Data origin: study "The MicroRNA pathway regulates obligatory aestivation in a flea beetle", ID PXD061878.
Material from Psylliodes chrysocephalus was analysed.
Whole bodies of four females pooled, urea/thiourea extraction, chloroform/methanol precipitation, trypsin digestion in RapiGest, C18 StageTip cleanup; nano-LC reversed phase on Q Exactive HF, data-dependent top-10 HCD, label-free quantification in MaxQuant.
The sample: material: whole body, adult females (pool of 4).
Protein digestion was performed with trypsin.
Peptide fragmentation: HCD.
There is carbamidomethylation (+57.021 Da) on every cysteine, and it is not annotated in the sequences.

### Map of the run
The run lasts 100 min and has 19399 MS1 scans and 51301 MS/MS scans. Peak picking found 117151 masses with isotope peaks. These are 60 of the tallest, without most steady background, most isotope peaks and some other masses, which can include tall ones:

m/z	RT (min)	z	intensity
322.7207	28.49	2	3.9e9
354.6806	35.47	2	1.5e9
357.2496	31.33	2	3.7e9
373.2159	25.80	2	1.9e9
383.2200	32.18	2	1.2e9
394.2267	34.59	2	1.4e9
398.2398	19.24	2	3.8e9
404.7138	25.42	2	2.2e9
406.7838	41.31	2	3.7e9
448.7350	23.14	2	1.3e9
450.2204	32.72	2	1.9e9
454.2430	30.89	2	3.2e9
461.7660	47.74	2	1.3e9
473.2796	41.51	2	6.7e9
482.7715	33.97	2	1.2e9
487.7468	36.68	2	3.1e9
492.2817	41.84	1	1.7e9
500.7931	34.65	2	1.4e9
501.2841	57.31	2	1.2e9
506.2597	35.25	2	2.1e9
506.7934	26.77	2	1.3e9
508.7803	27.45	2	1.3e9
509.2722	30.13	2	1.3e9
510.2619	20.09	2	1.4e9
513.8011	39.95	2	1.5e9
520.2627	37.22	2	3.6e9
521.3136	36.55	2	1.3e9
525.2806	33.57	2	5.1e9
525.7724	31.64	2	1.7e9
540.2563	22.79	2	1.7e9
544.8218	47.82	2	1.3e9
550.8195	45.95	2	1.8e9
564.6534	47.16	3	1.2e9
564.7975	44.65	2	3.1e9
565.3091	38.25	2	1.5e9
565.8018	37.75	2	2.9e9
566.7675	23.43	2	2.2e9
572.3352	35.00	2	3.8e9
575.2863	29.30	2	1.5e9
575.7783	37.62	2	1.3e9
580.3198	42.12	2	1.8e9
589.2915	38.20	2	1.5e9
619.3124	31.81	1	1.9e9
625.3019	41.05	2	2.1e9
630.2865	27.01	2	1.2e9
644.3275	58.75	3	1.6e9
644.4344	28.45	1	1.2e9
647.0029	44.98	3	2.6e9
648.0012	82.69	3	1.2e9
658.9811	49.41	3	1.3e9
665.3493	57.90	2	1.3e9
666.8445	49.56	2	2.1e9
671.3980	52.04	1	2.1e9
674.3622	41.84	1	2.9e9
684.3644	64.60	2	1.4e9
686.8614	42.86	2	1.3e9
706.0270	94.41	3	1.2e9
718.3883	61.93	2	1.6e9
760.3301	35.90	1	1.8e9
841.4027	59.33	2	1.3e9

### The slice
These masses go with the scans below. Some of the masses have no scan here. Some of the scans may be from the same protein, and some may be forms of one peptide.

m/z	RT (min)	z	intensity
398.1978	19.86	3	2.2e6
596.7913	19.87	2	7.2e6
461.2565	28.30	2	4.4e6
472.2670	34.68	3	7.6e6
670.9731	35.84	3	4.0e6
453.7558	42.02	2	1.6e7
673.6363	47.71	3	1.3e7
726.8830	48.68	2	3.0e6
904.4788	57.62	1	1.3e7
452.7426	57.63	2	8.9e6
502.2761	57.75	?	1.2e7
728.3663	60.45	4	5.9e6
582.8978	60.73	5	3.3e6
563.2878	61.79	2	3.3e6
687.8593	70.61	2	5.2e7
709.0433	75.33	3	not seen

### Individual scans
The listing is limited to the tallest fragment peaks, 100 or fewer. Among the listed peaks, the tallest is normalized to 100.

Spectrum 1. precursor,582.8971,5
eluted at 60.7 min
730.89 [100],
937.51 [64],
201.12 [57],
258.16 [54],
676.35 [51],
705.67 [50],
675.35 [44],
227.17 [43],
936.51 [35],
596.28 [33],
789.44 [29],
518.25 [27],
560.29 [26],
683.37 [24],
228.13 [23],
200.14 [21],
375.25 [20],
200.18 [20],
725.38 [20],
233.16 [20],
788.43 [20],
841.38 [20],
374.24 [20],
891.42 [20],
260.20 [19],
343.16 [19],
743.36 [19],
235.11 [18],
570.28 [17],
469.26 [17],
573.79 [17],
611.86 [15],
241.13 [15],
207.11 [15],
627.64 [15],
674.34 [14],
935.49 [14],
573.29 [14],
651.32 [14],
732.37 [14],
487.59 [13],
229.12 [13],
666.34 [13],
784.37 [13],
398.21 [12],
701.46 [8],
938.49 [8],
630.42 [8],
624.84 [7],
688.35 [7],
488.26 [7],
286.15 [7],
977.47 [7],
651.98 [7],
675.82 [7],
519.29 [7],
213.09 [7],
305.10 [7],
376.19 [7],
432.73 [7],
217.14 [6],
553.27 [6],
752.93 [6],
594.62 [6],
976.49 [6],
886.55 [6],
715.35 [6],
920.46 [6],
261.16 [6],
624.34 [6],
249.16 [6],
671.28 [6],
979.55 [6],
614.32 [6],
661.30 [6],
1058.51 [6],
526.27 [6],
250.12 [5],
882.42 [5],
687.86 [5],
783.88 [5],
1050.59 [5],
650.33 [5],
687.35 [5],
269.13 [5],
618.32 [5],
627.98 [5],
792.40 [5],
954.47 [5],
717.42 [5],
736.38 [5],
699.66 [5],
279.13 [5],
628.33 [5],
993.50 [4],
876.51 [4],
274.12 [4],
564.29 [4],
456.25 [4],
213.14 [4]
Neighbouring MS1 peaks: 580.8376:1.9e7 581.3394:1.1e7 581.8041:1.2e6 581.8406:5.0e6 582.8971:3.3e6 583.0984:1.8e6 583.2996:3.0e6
Fragment ions: 260.20 is y(2) +LK, 624.34 is y(6), 725.38 is y(7) +T, 488.26 is y(9)++ +HI, 715.35 is y(13)++, 783.88 is y(14)++ +H, 891.42 is y(16)++ +NT, 594.62 is y(16)+++, 627.64 is y(17)+++ +V, 976.49 is y(18)++ +A, 651.32 is y(18)+++, 705.67 is y(19)+++ +Y, 743.36 is y(20)+++ +I, 229.12 is b(2) +DL, 343.16 is b(3) +N, 456.25 is b(4) +L, 570.28 is b(5) +N, 683.37 is b(6) +L, 882.42 is y(16)-H2O++, 553.27 is b(5)-NH3, 666.34 is b(6)-NH3, 732.37 is b(13)-H2O++, 201.12 is a(2)
Rank 1: DLNLNLIYAVNTHMHADHITGSGYLK 99%

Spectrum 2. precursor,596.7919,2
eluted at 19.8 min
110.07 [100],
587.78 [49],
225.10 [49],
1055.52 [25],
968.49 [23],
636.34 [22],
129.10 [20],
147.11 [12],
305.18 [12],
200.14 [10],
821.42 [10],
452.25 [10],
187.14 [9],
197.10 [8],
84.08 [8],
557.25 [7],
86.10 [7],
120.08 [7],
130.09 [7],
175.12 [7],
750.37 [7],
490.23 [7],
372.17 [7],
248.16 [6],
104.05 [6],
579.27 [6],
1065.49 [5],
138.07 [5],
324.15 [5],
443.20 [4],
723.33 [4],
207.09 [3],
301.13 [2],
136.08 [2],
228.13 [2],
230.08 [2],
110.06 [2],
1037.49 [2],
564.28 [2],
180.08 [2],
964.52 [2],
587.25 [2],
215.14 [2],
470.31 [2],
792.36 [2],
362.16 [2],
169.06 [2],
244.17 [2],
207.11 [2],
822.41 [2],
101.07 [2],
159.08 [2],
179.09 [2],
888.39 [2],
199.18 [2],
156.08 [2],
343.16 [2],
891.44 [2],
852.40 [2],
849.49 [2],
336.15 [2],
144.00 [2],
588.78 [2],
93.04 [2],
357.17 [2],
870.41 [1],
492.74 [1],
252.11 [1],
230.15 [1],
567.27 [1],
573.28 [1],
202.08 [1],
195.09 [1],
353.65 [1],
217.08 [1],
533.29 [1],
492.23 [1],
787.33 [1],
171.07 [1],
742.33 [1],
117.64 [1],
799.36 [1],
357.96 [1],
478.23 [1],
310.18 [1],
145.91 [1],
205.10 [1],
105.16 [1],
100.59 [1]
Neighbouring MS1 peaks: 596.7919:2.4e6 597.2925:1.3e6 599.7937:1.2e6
Fragment ions: 147.11 is y(1) +K, 248.16 is y(2) +T, 305.18 is y(3) +G, 452.25 is y(4) +F, 636.34 is y(6) +PS, 750.37 is y(7) +N, 821.42 is y(8) +A, 968.49 is y(9) +F, 1055.52 is y(10) +S, 225.10 is b(2) +HS, 372.17 is b(3) +F, 443.20 is b(4) +A, 557.25 is b(5) +N, 888.39 is b(8) +PSF, 129.10 is y(1)-H2O, 130.09 is y(1)-NH3, 230.15 is y(2)-H2O, 1037.49 is y(10)-H2O, 207.09 is b(2)-H2O, 362.16 is b(7)-H2O++, 197.10 is a(2), 587.78 is prec-H2O++, 159.08 is int. GT, 205.10 is int. FG, 84.08 is imm. K-NH3, 110.07 is imm. H, 120.08 is imm. F
Rank 1: HSFANPSFGTK 99%

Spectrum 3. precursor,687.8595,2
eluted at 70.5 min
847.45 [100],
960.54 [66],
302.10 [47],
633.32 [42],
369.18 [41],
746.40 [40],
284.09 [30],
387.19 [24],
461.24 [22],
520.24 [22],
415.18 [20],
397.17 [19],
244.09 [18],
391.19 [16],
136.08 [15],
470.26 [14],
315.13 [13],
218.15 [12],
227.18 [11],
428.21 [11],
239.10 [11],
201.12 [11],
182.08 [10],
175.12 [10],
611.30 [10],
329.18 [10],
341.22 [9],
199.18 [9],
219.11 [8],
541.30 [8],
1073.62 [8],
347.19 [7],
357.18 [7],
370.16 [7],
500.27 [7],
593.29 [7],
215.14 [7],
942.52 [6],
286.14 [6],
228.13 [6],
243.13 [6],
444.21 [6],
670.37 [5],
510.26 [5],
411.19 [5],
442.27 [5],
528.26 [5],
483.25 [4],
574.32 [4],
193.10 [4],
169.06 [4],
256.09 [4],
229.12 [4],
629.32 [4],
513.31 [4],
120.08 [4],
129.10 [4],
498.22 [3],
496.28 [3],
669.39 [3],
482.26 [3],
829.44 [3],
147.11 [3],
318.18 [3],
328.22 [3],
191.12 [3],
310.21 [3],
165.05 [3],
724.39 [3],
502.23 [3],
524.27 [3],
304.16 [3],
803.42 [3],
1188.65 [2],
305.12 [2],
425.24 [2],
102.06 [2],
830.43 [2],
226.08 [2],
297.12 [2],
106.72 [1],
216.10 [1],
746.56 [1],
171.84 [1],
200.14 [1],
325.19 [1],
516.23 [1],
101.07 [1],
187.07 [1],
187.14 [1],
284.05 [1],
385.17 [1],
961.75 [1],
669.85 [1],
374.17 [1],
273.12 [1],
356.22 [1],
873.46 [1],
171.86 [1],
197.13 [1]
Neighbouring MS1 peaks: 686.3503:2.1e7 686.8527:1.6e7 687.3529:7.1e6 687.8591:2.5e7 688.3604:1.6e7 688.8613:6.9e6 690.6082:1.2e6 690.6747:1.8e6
Fragment ions: nothing assigned
Rank 1: no reliable match

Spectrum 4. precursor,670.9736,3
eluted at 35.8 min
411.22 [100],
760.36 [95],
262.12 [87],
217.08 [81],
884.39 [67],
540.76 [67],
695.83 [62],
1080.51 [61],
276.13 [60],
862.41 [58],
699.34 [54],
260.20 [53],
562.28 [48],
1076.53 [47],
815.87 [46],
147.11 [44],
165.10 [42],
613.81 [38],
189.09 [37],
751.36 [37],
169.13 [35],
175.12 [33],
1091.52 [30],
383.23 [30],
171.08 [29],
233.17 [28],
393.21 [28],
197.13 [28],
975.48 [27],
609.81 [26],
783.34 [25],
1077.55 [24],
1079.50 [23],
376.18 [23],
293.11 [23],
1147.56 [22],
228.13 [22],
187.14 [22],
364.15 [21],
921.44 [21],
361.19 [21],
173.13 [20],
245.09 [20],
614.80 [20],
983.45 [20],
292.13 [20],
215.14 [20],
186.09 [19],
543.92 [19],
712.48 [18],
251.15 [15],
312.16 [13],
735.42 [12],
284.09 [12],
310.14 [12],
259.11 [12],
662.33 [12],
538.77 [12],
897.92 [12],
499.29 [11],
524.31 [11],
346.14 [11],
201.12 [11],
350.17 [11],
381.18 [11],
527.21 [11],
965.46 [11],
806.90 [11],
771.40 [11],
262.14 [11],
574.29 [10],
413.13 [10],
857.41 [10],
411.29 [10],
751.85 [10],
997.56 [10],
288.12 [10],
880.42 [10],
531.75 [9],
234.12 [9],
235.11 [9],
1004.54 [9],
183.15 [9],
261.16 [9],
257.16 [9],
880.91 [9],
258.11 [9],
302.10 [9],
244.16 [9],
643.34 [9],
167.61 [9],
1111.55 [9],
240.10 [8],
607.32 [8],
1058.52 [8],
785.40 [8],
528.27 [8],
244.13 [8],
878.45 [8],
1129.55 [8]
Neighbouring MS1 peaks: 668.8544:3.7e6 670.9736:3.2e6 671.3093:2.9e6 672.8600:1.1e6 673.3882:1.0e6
Fragment ions: 147.11 is y(1) +K, 262.14 is y(2) +D, 376.18 is y(3) +N, 562.28 is y(5) +SV, 699.34 is y(6) +H, 350.17 is y(6)++, 862.41 is y(7) +Y, 975.48 is y(8) +L, 1076.53 is y(9) +T, 538.77 is y(9)++, 574.29 is y(10)++ +A, 609.81 is y(11)++ +A, 695.83 is y(13)++ +GD, 760.36 is y(14)++ +E, 897.92 is y(16)++ +FQ, 217.08 is b(2) +TD, 364.15 is b(3) +F, 244.13 is y(2)-H2O, 1058.52 is y(9)-H2O, 751.36 is y(14)-H2O++, 751.85 is y(14)-NH3++, 815.87 is y(15)-NH3++, 346.14 is b(3)-H2O, 189.09 is a(2), 258.11 is int. DAA, 284.09 is int. EGD-H2O, 302.10 is int. EGD
Rank 1: TDFQEGDAATLYHSVNDK 99%

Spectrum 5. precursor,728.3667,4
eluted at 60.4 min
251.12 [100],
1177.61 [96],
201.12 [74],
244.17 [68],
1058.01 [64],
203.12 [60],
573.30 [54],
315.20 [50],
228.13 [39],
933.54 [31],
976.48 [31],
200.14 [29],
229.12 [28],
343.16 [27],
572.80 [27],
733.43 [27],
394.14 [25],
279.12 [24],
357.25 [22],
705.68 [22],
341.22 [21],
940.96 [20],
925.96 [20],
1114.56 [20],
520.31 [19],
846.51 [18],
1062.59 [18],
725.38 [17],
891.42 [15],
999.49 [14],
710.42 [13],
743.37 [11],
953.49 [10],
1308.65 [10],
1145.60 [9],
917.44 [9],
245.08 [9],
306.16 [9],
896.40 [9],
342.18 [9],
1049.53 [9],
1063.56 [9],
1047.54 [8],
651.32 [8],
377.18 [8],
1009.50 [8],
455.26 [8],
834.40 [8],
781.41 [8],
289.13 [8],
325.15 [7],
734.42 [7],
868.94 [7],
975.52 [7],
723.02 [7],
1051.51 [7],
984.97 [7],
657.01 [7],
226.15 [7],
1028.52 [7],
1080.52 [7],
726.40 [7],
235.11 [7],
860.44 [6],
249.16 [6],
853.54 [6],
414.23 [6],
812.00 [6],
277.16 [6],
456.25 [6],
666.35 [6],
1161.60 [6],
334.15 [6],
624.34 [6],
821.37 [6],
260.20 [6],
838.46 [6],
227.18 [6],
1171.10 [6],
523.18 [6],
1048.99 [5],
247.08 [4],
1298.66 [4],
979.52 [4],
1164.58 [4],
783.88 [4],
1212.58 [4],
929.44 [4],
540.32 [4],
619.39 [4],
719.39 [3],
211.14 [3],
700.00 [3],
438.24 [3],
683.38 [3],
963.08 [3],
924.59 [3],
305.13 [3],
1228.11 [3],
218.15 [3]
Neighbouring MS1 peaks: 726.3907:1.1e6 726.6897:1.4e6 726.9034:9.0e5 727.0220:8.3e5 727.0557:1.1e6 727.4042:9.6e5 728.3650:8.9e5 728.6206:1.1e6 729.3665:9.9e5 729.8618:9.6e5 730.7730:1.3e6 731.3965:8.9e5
Same neutral mass as scan 1, in a different charge state and at about the same time. Shared peaks include scan 1's y(6), y(7), y(14)++, y(16)++, y(18)++, y(18)+++, y(19)+++ and y(20)+++.
Fragment ions: 260.20 is y(2) +LK, 624.34 is y(6), 725.38 is y(7) +T, 838.46 is y(8) +I, 975.52 is y(9) +H, 1161.60 is y(11) +AD, 1298.66 is y(12) +H, 783.88 is y(14)++ +HM, 834.40 is y(15)++ +T, 891.42 is y(16)++ +N, 940.96 is y(17)++ +V, 976.48 is y(18)++ +A, 651.32 is y(18)+++, 1058.01 is y(19)++ +Y, 705.68 is y(19)+++, 1114.56 is y(20)++ +I, 743.37 is y(20)+++, 1171.10 is y(21)++ +L, 1228.11 is y(22)++ +N, 229.12 is b(2) +DL, 343.16 is b(3) +N, 456.25 is b(4) +L, 683.38 is b(6) +NL, 1048.99 is y(19)-H2O++, 325.15 is b(3)-H2O, 438.24 is b(4)-H2O, 666.35 is b(6)-NH3, 201.12 is a(2), 341.22 is int. LNL, 342.18 is int. NLN, 455.26 is int. LNLN
Rank 1: DLNLNLIYAVNTHMHADHITGSGYLK 99%

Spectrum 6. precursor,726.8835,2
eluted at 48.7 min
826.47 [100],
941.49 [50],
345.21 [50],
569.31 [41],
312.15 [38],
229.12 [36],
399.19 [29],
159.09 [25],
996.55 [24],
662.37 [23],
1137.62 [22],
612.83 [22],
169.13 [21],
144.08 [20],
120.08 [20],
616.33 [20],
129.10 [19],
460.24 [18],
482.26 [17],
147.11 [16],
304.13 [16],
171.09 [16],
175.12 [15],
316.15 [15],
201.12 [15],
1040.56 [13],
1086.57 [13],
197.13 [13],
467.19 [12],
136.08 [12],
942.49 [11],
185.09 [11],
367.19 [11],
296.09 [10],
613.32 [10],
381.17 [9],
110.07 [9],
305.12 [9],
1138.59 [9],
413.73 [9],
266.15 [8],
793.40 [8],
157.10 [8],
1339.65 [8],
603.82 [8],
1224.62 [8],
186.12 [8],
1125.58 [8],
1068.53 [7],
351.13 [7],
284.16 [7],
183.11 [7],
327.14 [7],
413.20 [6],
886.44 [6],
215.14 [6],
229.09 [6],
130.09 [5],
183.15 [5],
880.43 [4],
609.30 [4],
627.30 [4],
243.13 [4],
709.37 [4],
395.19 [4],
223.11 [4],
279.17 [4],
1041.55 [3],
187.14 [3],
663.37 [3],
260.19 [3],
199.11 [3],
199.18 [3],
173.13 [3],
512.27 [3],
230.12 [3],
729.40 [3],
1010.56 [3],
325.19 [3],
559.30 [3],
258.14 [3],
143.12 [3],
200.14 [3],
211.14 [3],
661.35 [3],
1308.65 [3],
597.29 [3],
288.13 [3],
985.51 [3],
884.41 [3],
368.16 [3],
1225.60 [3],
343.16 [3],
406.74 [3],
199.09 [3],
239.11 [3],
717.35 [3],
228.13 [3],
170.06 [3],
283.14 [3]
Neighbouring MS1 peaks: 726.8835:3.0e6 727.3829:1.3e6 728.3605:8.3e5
Fragment ions: 147.11 is y(1) +K, 345.21 is y(3) +PT, 460.24 is y(4) +D, 616.33 is y(6) +GV, 826.47 is y(8) +PI, 413.73 is y(8)++, 941.49 is y(9) +D, 1040.56 is y(10) +V, 1137.62 is y(11) +P, 569.31 is y(11)++, 612.83 is y(12)++ +S, 229.12 is b(2) +ID, 316.15 is b(3) +S, 413.20 is b(4) +P, 512.27 is b(5) +V, 627.30 is b(6) +D, 129.10 is y(1)-H2O, 130.09 is y(1)-NH3, 603.82 is y(12)-H2O++, 395.19 is b(4)-H2O, 201.12 is a(2), 157.10 is int. GV, 169.13 is int. PV-CO, 183.15 is int. PI-CO, 185.09 is int. SP, 197.13 is int. PV, 199.11 is int. PT, 211.14 is int. PI, 266.15 is int. SPV-H2O, 284.16 is int. SPV, 312.15 is int. PVD, 399.19 is int. DSPV, 482.26 is int. PIGVD
Rank 1: IDSPVDPIGVDPTK 99%

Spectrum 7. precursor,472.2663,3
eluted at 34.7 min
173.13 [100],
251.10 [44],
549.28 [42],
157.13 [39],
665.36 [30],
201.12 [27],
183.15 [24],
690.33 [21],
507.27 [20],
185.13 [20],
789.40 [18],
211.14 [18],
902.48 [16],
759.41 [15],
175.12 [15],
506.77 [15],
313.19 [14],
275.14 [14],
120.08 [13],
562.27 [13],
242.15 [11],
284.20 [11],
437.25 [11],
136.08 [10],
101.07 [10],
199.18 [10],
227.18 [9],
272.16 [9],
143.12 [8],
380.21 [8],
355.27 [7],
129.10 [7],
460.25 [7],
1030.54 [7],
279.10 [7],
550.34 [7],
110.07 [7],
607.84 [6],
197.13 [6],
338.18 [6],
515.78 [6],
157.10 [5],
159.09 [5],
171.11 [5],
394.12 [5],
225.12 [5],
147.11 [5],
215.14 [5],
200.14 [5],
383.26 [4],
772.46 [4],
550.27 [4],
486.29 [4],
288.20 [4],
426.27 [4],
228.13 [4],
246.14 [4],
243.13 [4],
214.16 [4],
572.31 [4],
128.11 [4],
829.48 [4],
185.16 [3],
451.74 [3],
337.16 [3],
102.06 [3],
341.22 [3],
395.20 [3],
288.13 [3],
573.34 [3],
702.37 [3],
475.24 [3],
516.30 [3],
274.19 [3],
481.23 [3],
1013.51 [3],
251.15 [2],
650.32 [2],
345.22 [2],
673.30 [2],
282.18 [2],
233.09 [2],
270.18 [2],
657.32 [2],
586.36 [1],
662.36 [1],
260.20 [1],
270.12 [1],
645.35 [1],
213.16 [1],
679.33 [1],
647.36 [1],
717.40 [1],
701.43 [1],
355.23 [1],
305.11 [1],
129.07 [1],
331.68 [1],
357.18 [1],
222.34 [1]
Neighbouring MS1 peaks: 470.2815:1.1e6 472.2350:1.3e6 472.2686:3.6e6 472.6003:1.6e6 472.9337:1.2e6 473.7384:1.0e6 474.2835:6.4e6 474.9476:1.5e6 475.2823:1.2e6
Fragment ions: 175.12 is y(1) +R, 338.18 is y(2) +Y, 475.24 is y(3) +H, 562.27 is y(4) +S, 690.33 is y(5) +Q, 789.40 is y(6) +V, 395.20 is y(6)++, 902.48 is y(7) +L, 451.74 is y(7)++, 1030.54 is y(8) +Q, 515.78 is y(8)++, 572.31 is y(9)++ +L, 607.84 is y(10)++ +A, 201.12 is b(2) +SI, 272.16 is b(3) +A, 673.30 is y(5)-NH3, 337.16 is y(5)-NH3++, 1013.51 is y(8)-NH3, 506.77 is y(8)-H2O++, 507.27 is y(8)-NH3++, 173.13 is a(2), 313.19 is int. ALQ, 341.22 is int. QLV, 426.27 is int. IALQ, 101.07 is imm. Q, 110.07 is imm. H, 136.08 is imm. Y
Rank 1: SIALQLVQSHYR 99%

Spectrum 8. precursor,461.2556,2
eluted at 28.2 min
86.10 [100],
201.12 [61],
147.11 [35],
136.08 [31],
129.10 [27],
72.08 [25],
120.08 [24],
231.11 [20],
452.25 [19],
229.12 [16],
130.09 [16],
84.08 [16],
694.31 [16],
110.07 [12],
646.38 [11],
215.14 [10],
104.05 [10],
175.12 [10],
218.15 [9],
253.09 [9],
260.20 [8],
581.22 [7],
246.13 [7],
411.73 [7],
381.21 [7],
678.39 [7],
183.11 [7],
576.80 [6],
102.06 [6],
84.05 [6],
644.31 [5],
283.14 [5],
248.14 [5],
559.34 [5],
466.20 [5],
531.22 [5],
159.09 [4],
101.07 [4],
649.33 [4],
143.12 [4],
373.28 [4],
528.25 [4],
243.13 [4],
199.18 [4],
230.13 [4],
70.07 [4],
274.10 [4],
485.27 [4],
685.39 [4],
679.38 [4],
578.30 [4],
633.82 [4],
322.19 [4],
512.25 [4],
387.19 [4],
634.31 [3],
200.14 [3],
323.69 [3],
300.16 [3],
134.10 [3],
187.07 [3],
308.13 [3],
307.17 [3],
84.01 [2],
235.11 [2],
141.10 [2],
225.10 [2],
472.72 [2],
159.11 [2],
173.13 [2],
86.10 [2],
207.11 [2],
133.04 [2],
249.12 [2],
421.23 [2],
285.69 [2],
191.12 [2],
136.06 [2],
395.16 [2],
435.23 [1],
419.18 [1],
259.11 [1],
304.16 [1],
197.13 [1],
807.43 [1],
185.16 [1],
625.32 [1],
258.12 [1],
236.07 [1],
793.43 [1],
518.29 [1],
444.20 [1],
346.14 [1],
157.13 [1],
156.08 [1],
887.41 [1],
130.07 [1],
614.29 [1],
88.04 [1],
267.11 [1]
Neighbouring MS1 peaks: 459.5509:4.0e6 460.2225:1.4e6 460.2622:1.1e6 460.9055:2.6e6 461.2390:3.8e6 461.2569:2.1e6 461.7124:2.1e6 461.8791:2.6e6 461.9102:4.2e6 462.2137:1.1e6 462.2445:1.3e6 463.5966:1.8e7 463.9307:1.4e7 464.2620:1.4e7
Fragment ions: 147.11 is y(1) +K, 260.20 is y(2) +L, 373.28 is y(3) +L, 559.34 is y(5) +GE, 646.38 is y(6) +S, 323.69 is y(6)++, 793.43 is y(7) +F, 129.10 is y(1)-H2O, 130.09 is y(1)-NH3, 258.12 is b(2)-H2O, 259.11 is b(2)-NH3, 346.14 is b(3)-NH3, 531.22 is b(5)-H2O, 644.31 is b(6)-H2O, 101.07 is a(1), 248.14 is a(2), 452.25 is prec-H2O++, 274.10 is int. SGE, 300.16 is int. GEL, 387.19 is int. SGEL, 84.05 is imm. E-H2O, 84.08 is imm. K-NH3, 86.10 is imm. L/I, 102.06 is imm. E, 120.08 is imm. F
Rank 1: QFSGELLK 99%

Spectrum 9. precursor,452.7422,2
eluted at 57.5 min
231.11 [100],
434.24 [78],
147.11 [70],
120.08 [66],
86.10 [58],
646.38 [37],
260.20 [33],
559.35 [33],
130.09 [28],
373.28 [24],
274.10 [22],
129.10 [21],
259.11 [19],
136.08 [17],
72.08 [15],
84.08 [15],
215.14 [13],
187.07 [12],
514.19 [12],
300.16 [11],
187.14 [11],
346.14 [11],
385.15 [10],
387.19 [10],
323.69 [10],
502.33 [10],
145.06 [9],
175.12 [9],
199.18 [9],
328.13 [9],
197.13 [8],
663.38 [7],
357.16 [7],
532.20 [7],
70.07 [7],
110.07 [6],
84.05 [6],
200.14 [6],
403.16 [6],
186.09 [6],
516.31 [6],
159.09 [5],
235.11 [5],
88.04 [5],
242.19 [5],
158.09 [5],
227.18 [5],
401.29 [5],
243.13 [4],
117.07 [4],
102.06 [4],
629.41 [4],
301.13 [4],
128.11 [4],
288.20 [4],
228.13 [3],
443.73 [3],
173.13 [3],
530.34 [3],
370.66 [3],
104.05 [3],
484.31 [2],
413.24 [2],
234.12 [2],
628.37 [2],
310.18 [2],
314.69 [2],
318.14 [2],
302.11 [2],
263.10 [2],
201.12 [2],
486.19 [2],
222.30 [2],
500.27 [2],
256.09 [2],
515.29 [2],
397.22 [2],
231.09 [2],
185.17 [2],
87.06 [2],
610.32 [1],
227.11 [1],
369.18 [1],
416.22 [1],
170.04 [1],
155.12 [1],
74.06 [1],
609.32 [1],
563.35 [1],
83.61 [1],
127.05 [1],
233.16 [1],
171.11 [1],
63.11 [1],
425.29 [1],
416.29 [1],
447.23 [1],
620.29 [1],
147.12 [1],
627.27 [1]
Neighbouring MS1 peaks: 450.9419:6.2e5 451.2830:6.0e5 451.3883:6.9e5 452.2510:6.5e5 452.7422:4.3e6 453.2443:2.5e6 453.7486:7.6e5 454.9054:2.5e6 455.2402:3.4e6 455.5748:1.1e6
Relative to scan 8, this peptide measures about 17.03 Da lighter. The peaks in common include scan 8's y(1), y(2), y(3), y(5), y(6) and y(6)++.
Fragment ions: 147.11 is y(1) +K, 260.20 is y(2) +L, 373.28 is y(3) +L, 502.33 is y(4) +E, 559.35 is y(5) +G, 646.38 is y(6) +S, 323.69 is y(6)++, 397.22 is y(7)++ +F, 259.11 is b(2) +(pyro)-QF, 346.14 is b(3) +S, 403.16 is b(4) +G, 532.20 is b(5) +E, 129.10 is y(1)-H2O, 130.09 is y(1)-NH3, 242.19 is y(2)-H2O, 484.31 is y(4)-H2O, 628.37 is y(6)-H2O, 314.69 is y(6)-H2O++, 328.13 is b(3)-H2O, 385.15 is b(4)-H2O, 514.19 is b(5)-H2O, 627.27 is b(6)-H2O, 84.05 is a(1), 231.11 is a(2), 318.14 is a(3), 443.73 is prec-H2O++, 117.07 is int. SG-CO, 127.05 is int. SG-H2O, 145.06 is int. SG, 187.07 is int. GE, 199.18 is int. LL-CO, 215.14 is int. EL-CO, 227.18 is int. LL, 235.11 is int. FS, 243.13 is int. EL, 256.09 is int. SGE-H2O, 274.10 is int. SGE, 300.16 is int. GEL, 387.19 is int. SGEL, 413.24 is int. GELL, 84.08 is imm. K-NH3, 86.10 is imm. L/I, 102.06 is imm. E, 120.08 is imm. F
Rank 1: (pyro)-QFSGELLK 99%

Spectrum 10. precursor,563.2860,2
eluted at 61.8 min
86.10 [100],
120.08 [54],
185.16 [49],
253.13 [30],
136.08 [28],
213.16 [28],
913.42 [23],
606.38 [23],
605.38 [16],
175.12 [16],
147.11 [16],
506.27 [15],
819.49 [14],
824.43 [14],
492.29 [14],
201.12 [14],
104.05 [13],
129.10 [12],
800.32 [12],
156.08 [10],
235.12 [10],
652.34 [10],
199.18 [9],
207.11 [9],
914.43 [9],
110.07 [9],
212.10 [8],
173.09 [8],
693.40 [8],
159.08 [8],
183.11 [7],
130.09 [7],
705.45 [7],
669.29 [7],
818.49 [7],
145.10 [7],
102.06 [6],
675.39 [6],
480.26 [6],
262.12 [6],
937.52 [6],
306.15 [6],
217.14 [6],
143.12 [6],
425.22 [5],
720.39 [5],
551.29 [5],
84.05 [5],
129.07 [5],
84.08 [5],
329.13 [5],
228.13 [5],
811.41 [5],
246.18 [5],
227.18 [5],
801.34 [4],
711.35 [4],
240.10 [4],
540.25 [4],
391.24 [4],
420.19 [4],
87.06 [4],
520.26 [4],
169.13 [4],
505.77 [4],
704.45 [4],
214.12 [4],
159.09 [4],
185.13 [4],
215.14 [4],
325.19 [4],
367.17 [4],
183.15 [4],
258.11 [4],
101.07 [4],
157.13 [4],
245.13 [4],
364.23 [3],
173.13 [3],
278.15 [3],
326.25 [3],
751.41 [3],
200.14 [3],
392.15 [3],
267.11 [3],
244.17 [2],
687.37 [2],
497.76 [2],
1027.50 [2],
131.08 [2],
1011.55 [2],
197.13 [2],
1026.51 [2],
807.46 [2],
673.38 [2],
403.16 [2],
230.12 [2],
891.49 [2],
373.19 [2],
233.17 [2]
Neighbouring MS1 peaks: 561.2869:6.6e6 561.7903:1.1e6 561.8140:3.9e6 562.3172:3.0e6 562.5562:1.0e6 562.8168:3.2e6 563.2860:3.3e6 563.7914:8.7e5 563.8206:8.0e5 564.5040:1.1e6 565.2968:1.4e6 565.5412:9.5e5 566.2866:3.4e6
Fragment ions: 147.11 is y(1) +K, 278.15 is y(2) +M, 425.22 is y(3) +F, 540.25 is y(4) +D, 669.29 is y(5) +E, 800.32 is y(6) +M, 913.42 is y(7) +L, 1026.51 is y(8) +L, 213.16 is b(2) +VL, 326.25 is b(3) +L, 129.10 is y(1)-H2O, 130.09 is y(1)-NH3, 262.12 is y(4)-NH3++, 185.16 is a(2), 392.15 is int. EDF, 84.05 is imm. E-H2O, 84.08 is imm. K-NH3, 86.10 is imm. L/I, 102.06 is imm. E, 104.05 is imm. M, 120.08 is imm. F
Rank 1: VLLMEDFMK 99%

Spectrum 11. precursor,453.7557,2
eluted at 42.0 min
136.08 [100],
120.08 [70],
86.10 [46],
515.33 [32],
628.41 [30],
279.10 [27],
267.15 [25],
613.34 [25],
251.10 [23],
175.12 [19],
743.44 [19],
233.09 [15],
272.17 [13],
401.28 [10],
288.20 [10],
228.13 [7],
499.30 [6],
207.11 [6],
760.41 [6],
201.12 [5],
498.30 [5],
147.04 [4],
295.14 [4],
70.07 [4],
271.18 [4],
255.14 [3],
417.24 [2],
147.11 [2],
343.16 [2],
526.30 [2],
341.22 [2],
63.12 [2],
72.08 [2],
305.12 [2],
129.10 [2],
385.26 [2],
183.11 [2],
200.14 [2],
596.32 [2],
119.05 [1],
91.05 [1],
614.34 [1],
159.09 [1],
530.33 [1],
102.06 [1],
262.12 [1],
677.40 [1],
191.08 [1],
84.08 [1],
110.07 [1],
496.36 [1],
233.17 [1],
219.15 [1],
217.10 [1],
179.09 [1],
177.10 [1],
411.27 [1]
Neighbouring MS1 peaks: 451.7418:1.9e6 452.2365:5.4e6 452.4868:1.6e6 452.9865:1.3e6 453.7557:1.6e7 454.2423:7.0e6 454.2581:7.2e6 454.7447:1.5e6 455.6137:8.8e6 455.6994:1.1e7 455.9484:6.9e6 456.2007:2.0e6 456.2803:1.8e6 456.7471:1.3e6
Fragment ions: 175.12 is y(1) +R, 288.20 is y(2) +L, 401.28 is y(3) +I, 515.33 is y(4) +N, 628.41 is y(5) +I, 743.44 is y(6) +D, 279.10 is b(2) +YD, 271.18 is y(2)-NH3, 498.30 is y(4)-NH3, 251.10 is a(2), 200.14 is int. IN-CO, 228.13 is int. IN, 341.22 is int. INI, 343.16 is int. DIN, 86.10 is imm. L/I, 136.08 is imm. Y
Rank 1: YDINILR 99%

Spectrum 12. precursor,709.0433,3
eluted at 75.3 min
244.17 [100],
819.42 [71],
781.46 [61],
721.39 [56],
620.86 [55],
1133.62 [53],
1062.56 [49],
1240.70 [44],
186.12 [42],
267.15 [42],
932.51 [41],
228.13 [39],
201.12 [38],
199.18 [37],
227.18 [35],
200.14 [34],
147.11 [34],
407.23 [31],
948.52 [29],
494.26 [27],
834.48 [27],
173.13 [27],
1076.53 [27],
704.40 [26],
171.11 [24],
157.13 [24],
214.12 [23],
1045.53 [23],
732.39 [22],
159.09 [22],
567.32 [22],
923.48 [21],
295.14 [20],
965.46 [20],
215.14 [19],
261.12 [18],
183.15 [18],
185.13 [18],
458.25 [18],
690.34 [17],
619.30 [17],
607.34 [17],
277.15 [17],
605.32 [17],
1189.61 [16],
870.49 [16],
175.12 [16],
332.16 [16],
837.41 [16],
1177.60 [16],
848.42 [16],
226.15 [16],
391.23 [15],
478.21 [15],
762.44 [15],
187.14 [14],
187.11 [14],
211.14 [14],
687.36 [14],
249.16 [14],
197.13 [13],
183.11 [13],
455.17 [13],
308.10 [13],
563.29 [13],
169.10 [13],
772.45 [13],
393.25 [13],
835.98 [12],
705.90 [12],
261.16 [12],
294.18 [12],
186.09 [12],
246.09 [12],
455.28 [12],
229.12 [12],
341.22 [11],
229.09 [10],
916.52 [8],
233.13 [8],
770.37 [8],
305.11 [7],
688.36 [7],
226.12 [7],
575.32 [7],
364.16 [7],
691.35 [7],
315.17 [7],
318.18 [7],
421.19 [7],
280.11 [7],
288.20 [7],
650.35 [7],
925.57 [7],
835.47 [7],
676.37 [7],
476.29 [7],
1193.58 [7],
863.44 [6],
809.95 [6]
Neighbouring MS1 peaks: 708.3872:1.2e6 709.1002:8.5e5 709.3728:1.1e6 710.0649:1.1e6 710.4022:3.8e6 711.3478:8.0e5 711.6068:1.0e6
Fragment ions: 147.11 is y(1) +K, 244.17 is y(2) +P, 407.23 is y(3) +Y, 494.26 is y(4) +S, 607.34 is y(5) +L, 721.39 is y(6) +N, 834.48 is y(7) +L, 948.52 is y(8) +N, 1062.56 is y(9) +N, 201.12 is b(2) +SL, 605.32 is b(5) +KEF, 704.40 is b(6) +V, 819.42 is b(7) +D, 932.51 is b(8) +I, 1177.60 is b(10) +MN, 226.15 is y(2)-H2O, 183.11 is b(2)-H2O, 687.36 is b(6)-NH3, 458.25 is b(8)-NH3++, 1045.53 is b(9)-H2O, 173.13 is a(2), 315.17 is int. NLS, 341.22 is int. LNL
Rank 1: SLKEFVDIMNNLNLSYPK 90%

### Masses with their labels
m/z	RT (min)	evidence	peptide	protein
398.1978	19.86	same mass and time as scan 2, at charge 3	HSFANPSFGTK	Uncharacterized protein (A0A9P0CST0)
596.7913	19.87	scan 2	HSFANPSFGTK	Uncharacterized protein (A0A9P0CST0)
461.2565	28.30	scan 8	QFSGELLK	Uncharacterized protein (A0A9P0CST0)
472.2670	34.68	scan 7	SIALQLVQSHYR	Uncharacterized protein (A0A9P0GA08)
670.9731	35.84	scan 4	TDFQEGDAATLYHSVNDK	Persulfide dioxygenase ETHE1, mitochondrial (A0A9P0CHT2)
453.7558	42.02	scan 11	YDINILR	Uncharacterized protein (A0A9P0GA08)
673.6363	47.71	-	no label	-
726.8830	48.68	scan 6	IDSPVDPIGVDPTK	Uncharacterized protein (A0A9P0GA08)
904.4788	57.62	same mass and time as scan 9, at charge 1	(pyro)-QFSGELLK	Uncharacterized protein (A0A9P0CST0)
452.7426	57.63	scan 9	(pyro)-QFSGELLK	Uncharacterized protein (A0A9P0CST0)
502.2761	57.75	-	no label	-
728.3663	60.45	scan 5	DLNLNLIYAVNTHMHADHITGSGYLK	Persulfide dioxygenase ETHE1, mitochondrial (A0A9P0CHT2)
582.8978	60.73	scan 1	DLNLNLIYAVNTHMHADHITGSGYLK	Persulfide dioxygenase ETHE1, mitochondrial (A0A9P0CHT2)
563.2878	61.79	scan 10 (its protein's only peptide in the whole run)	VLLMEDFMK	GDP-fucose protein O-fucosyltransferase 1 (A0A9P0D8G8) (rests on one peptide)
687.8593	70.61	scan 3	no label	-
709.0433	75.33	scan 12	SLKEFVDIMNNLNLSYPK	Persulfide dioxygenase ETHE1, mitochondrial (A0A9P0CHT2)

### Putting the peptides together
- Scans 1, 4, 5 and 12: 3 peptides of Persulfide dioxygenase ETHE1, mitochondrial (PSYICH_LOCUS4897, A0A9P0CHT2). These scans cover residues 76-101, 172-189 and 226-243 of its 281 residues.
- Scans 2, 8 and 9: 2 peptides of Uncharacterized protein (PSYICH_LOCUS6235, A0A9P0CST0). These scans cover residues 10-28 of its 177 residues.
- Scans 6, 7 and 11: 3 peptides of Uncharacterized protein (PSYICH_LOCUS4432, A0A9P0GA08). These scans cover residues 433-439, 584-595 and 990-1003 of its 1023 residues.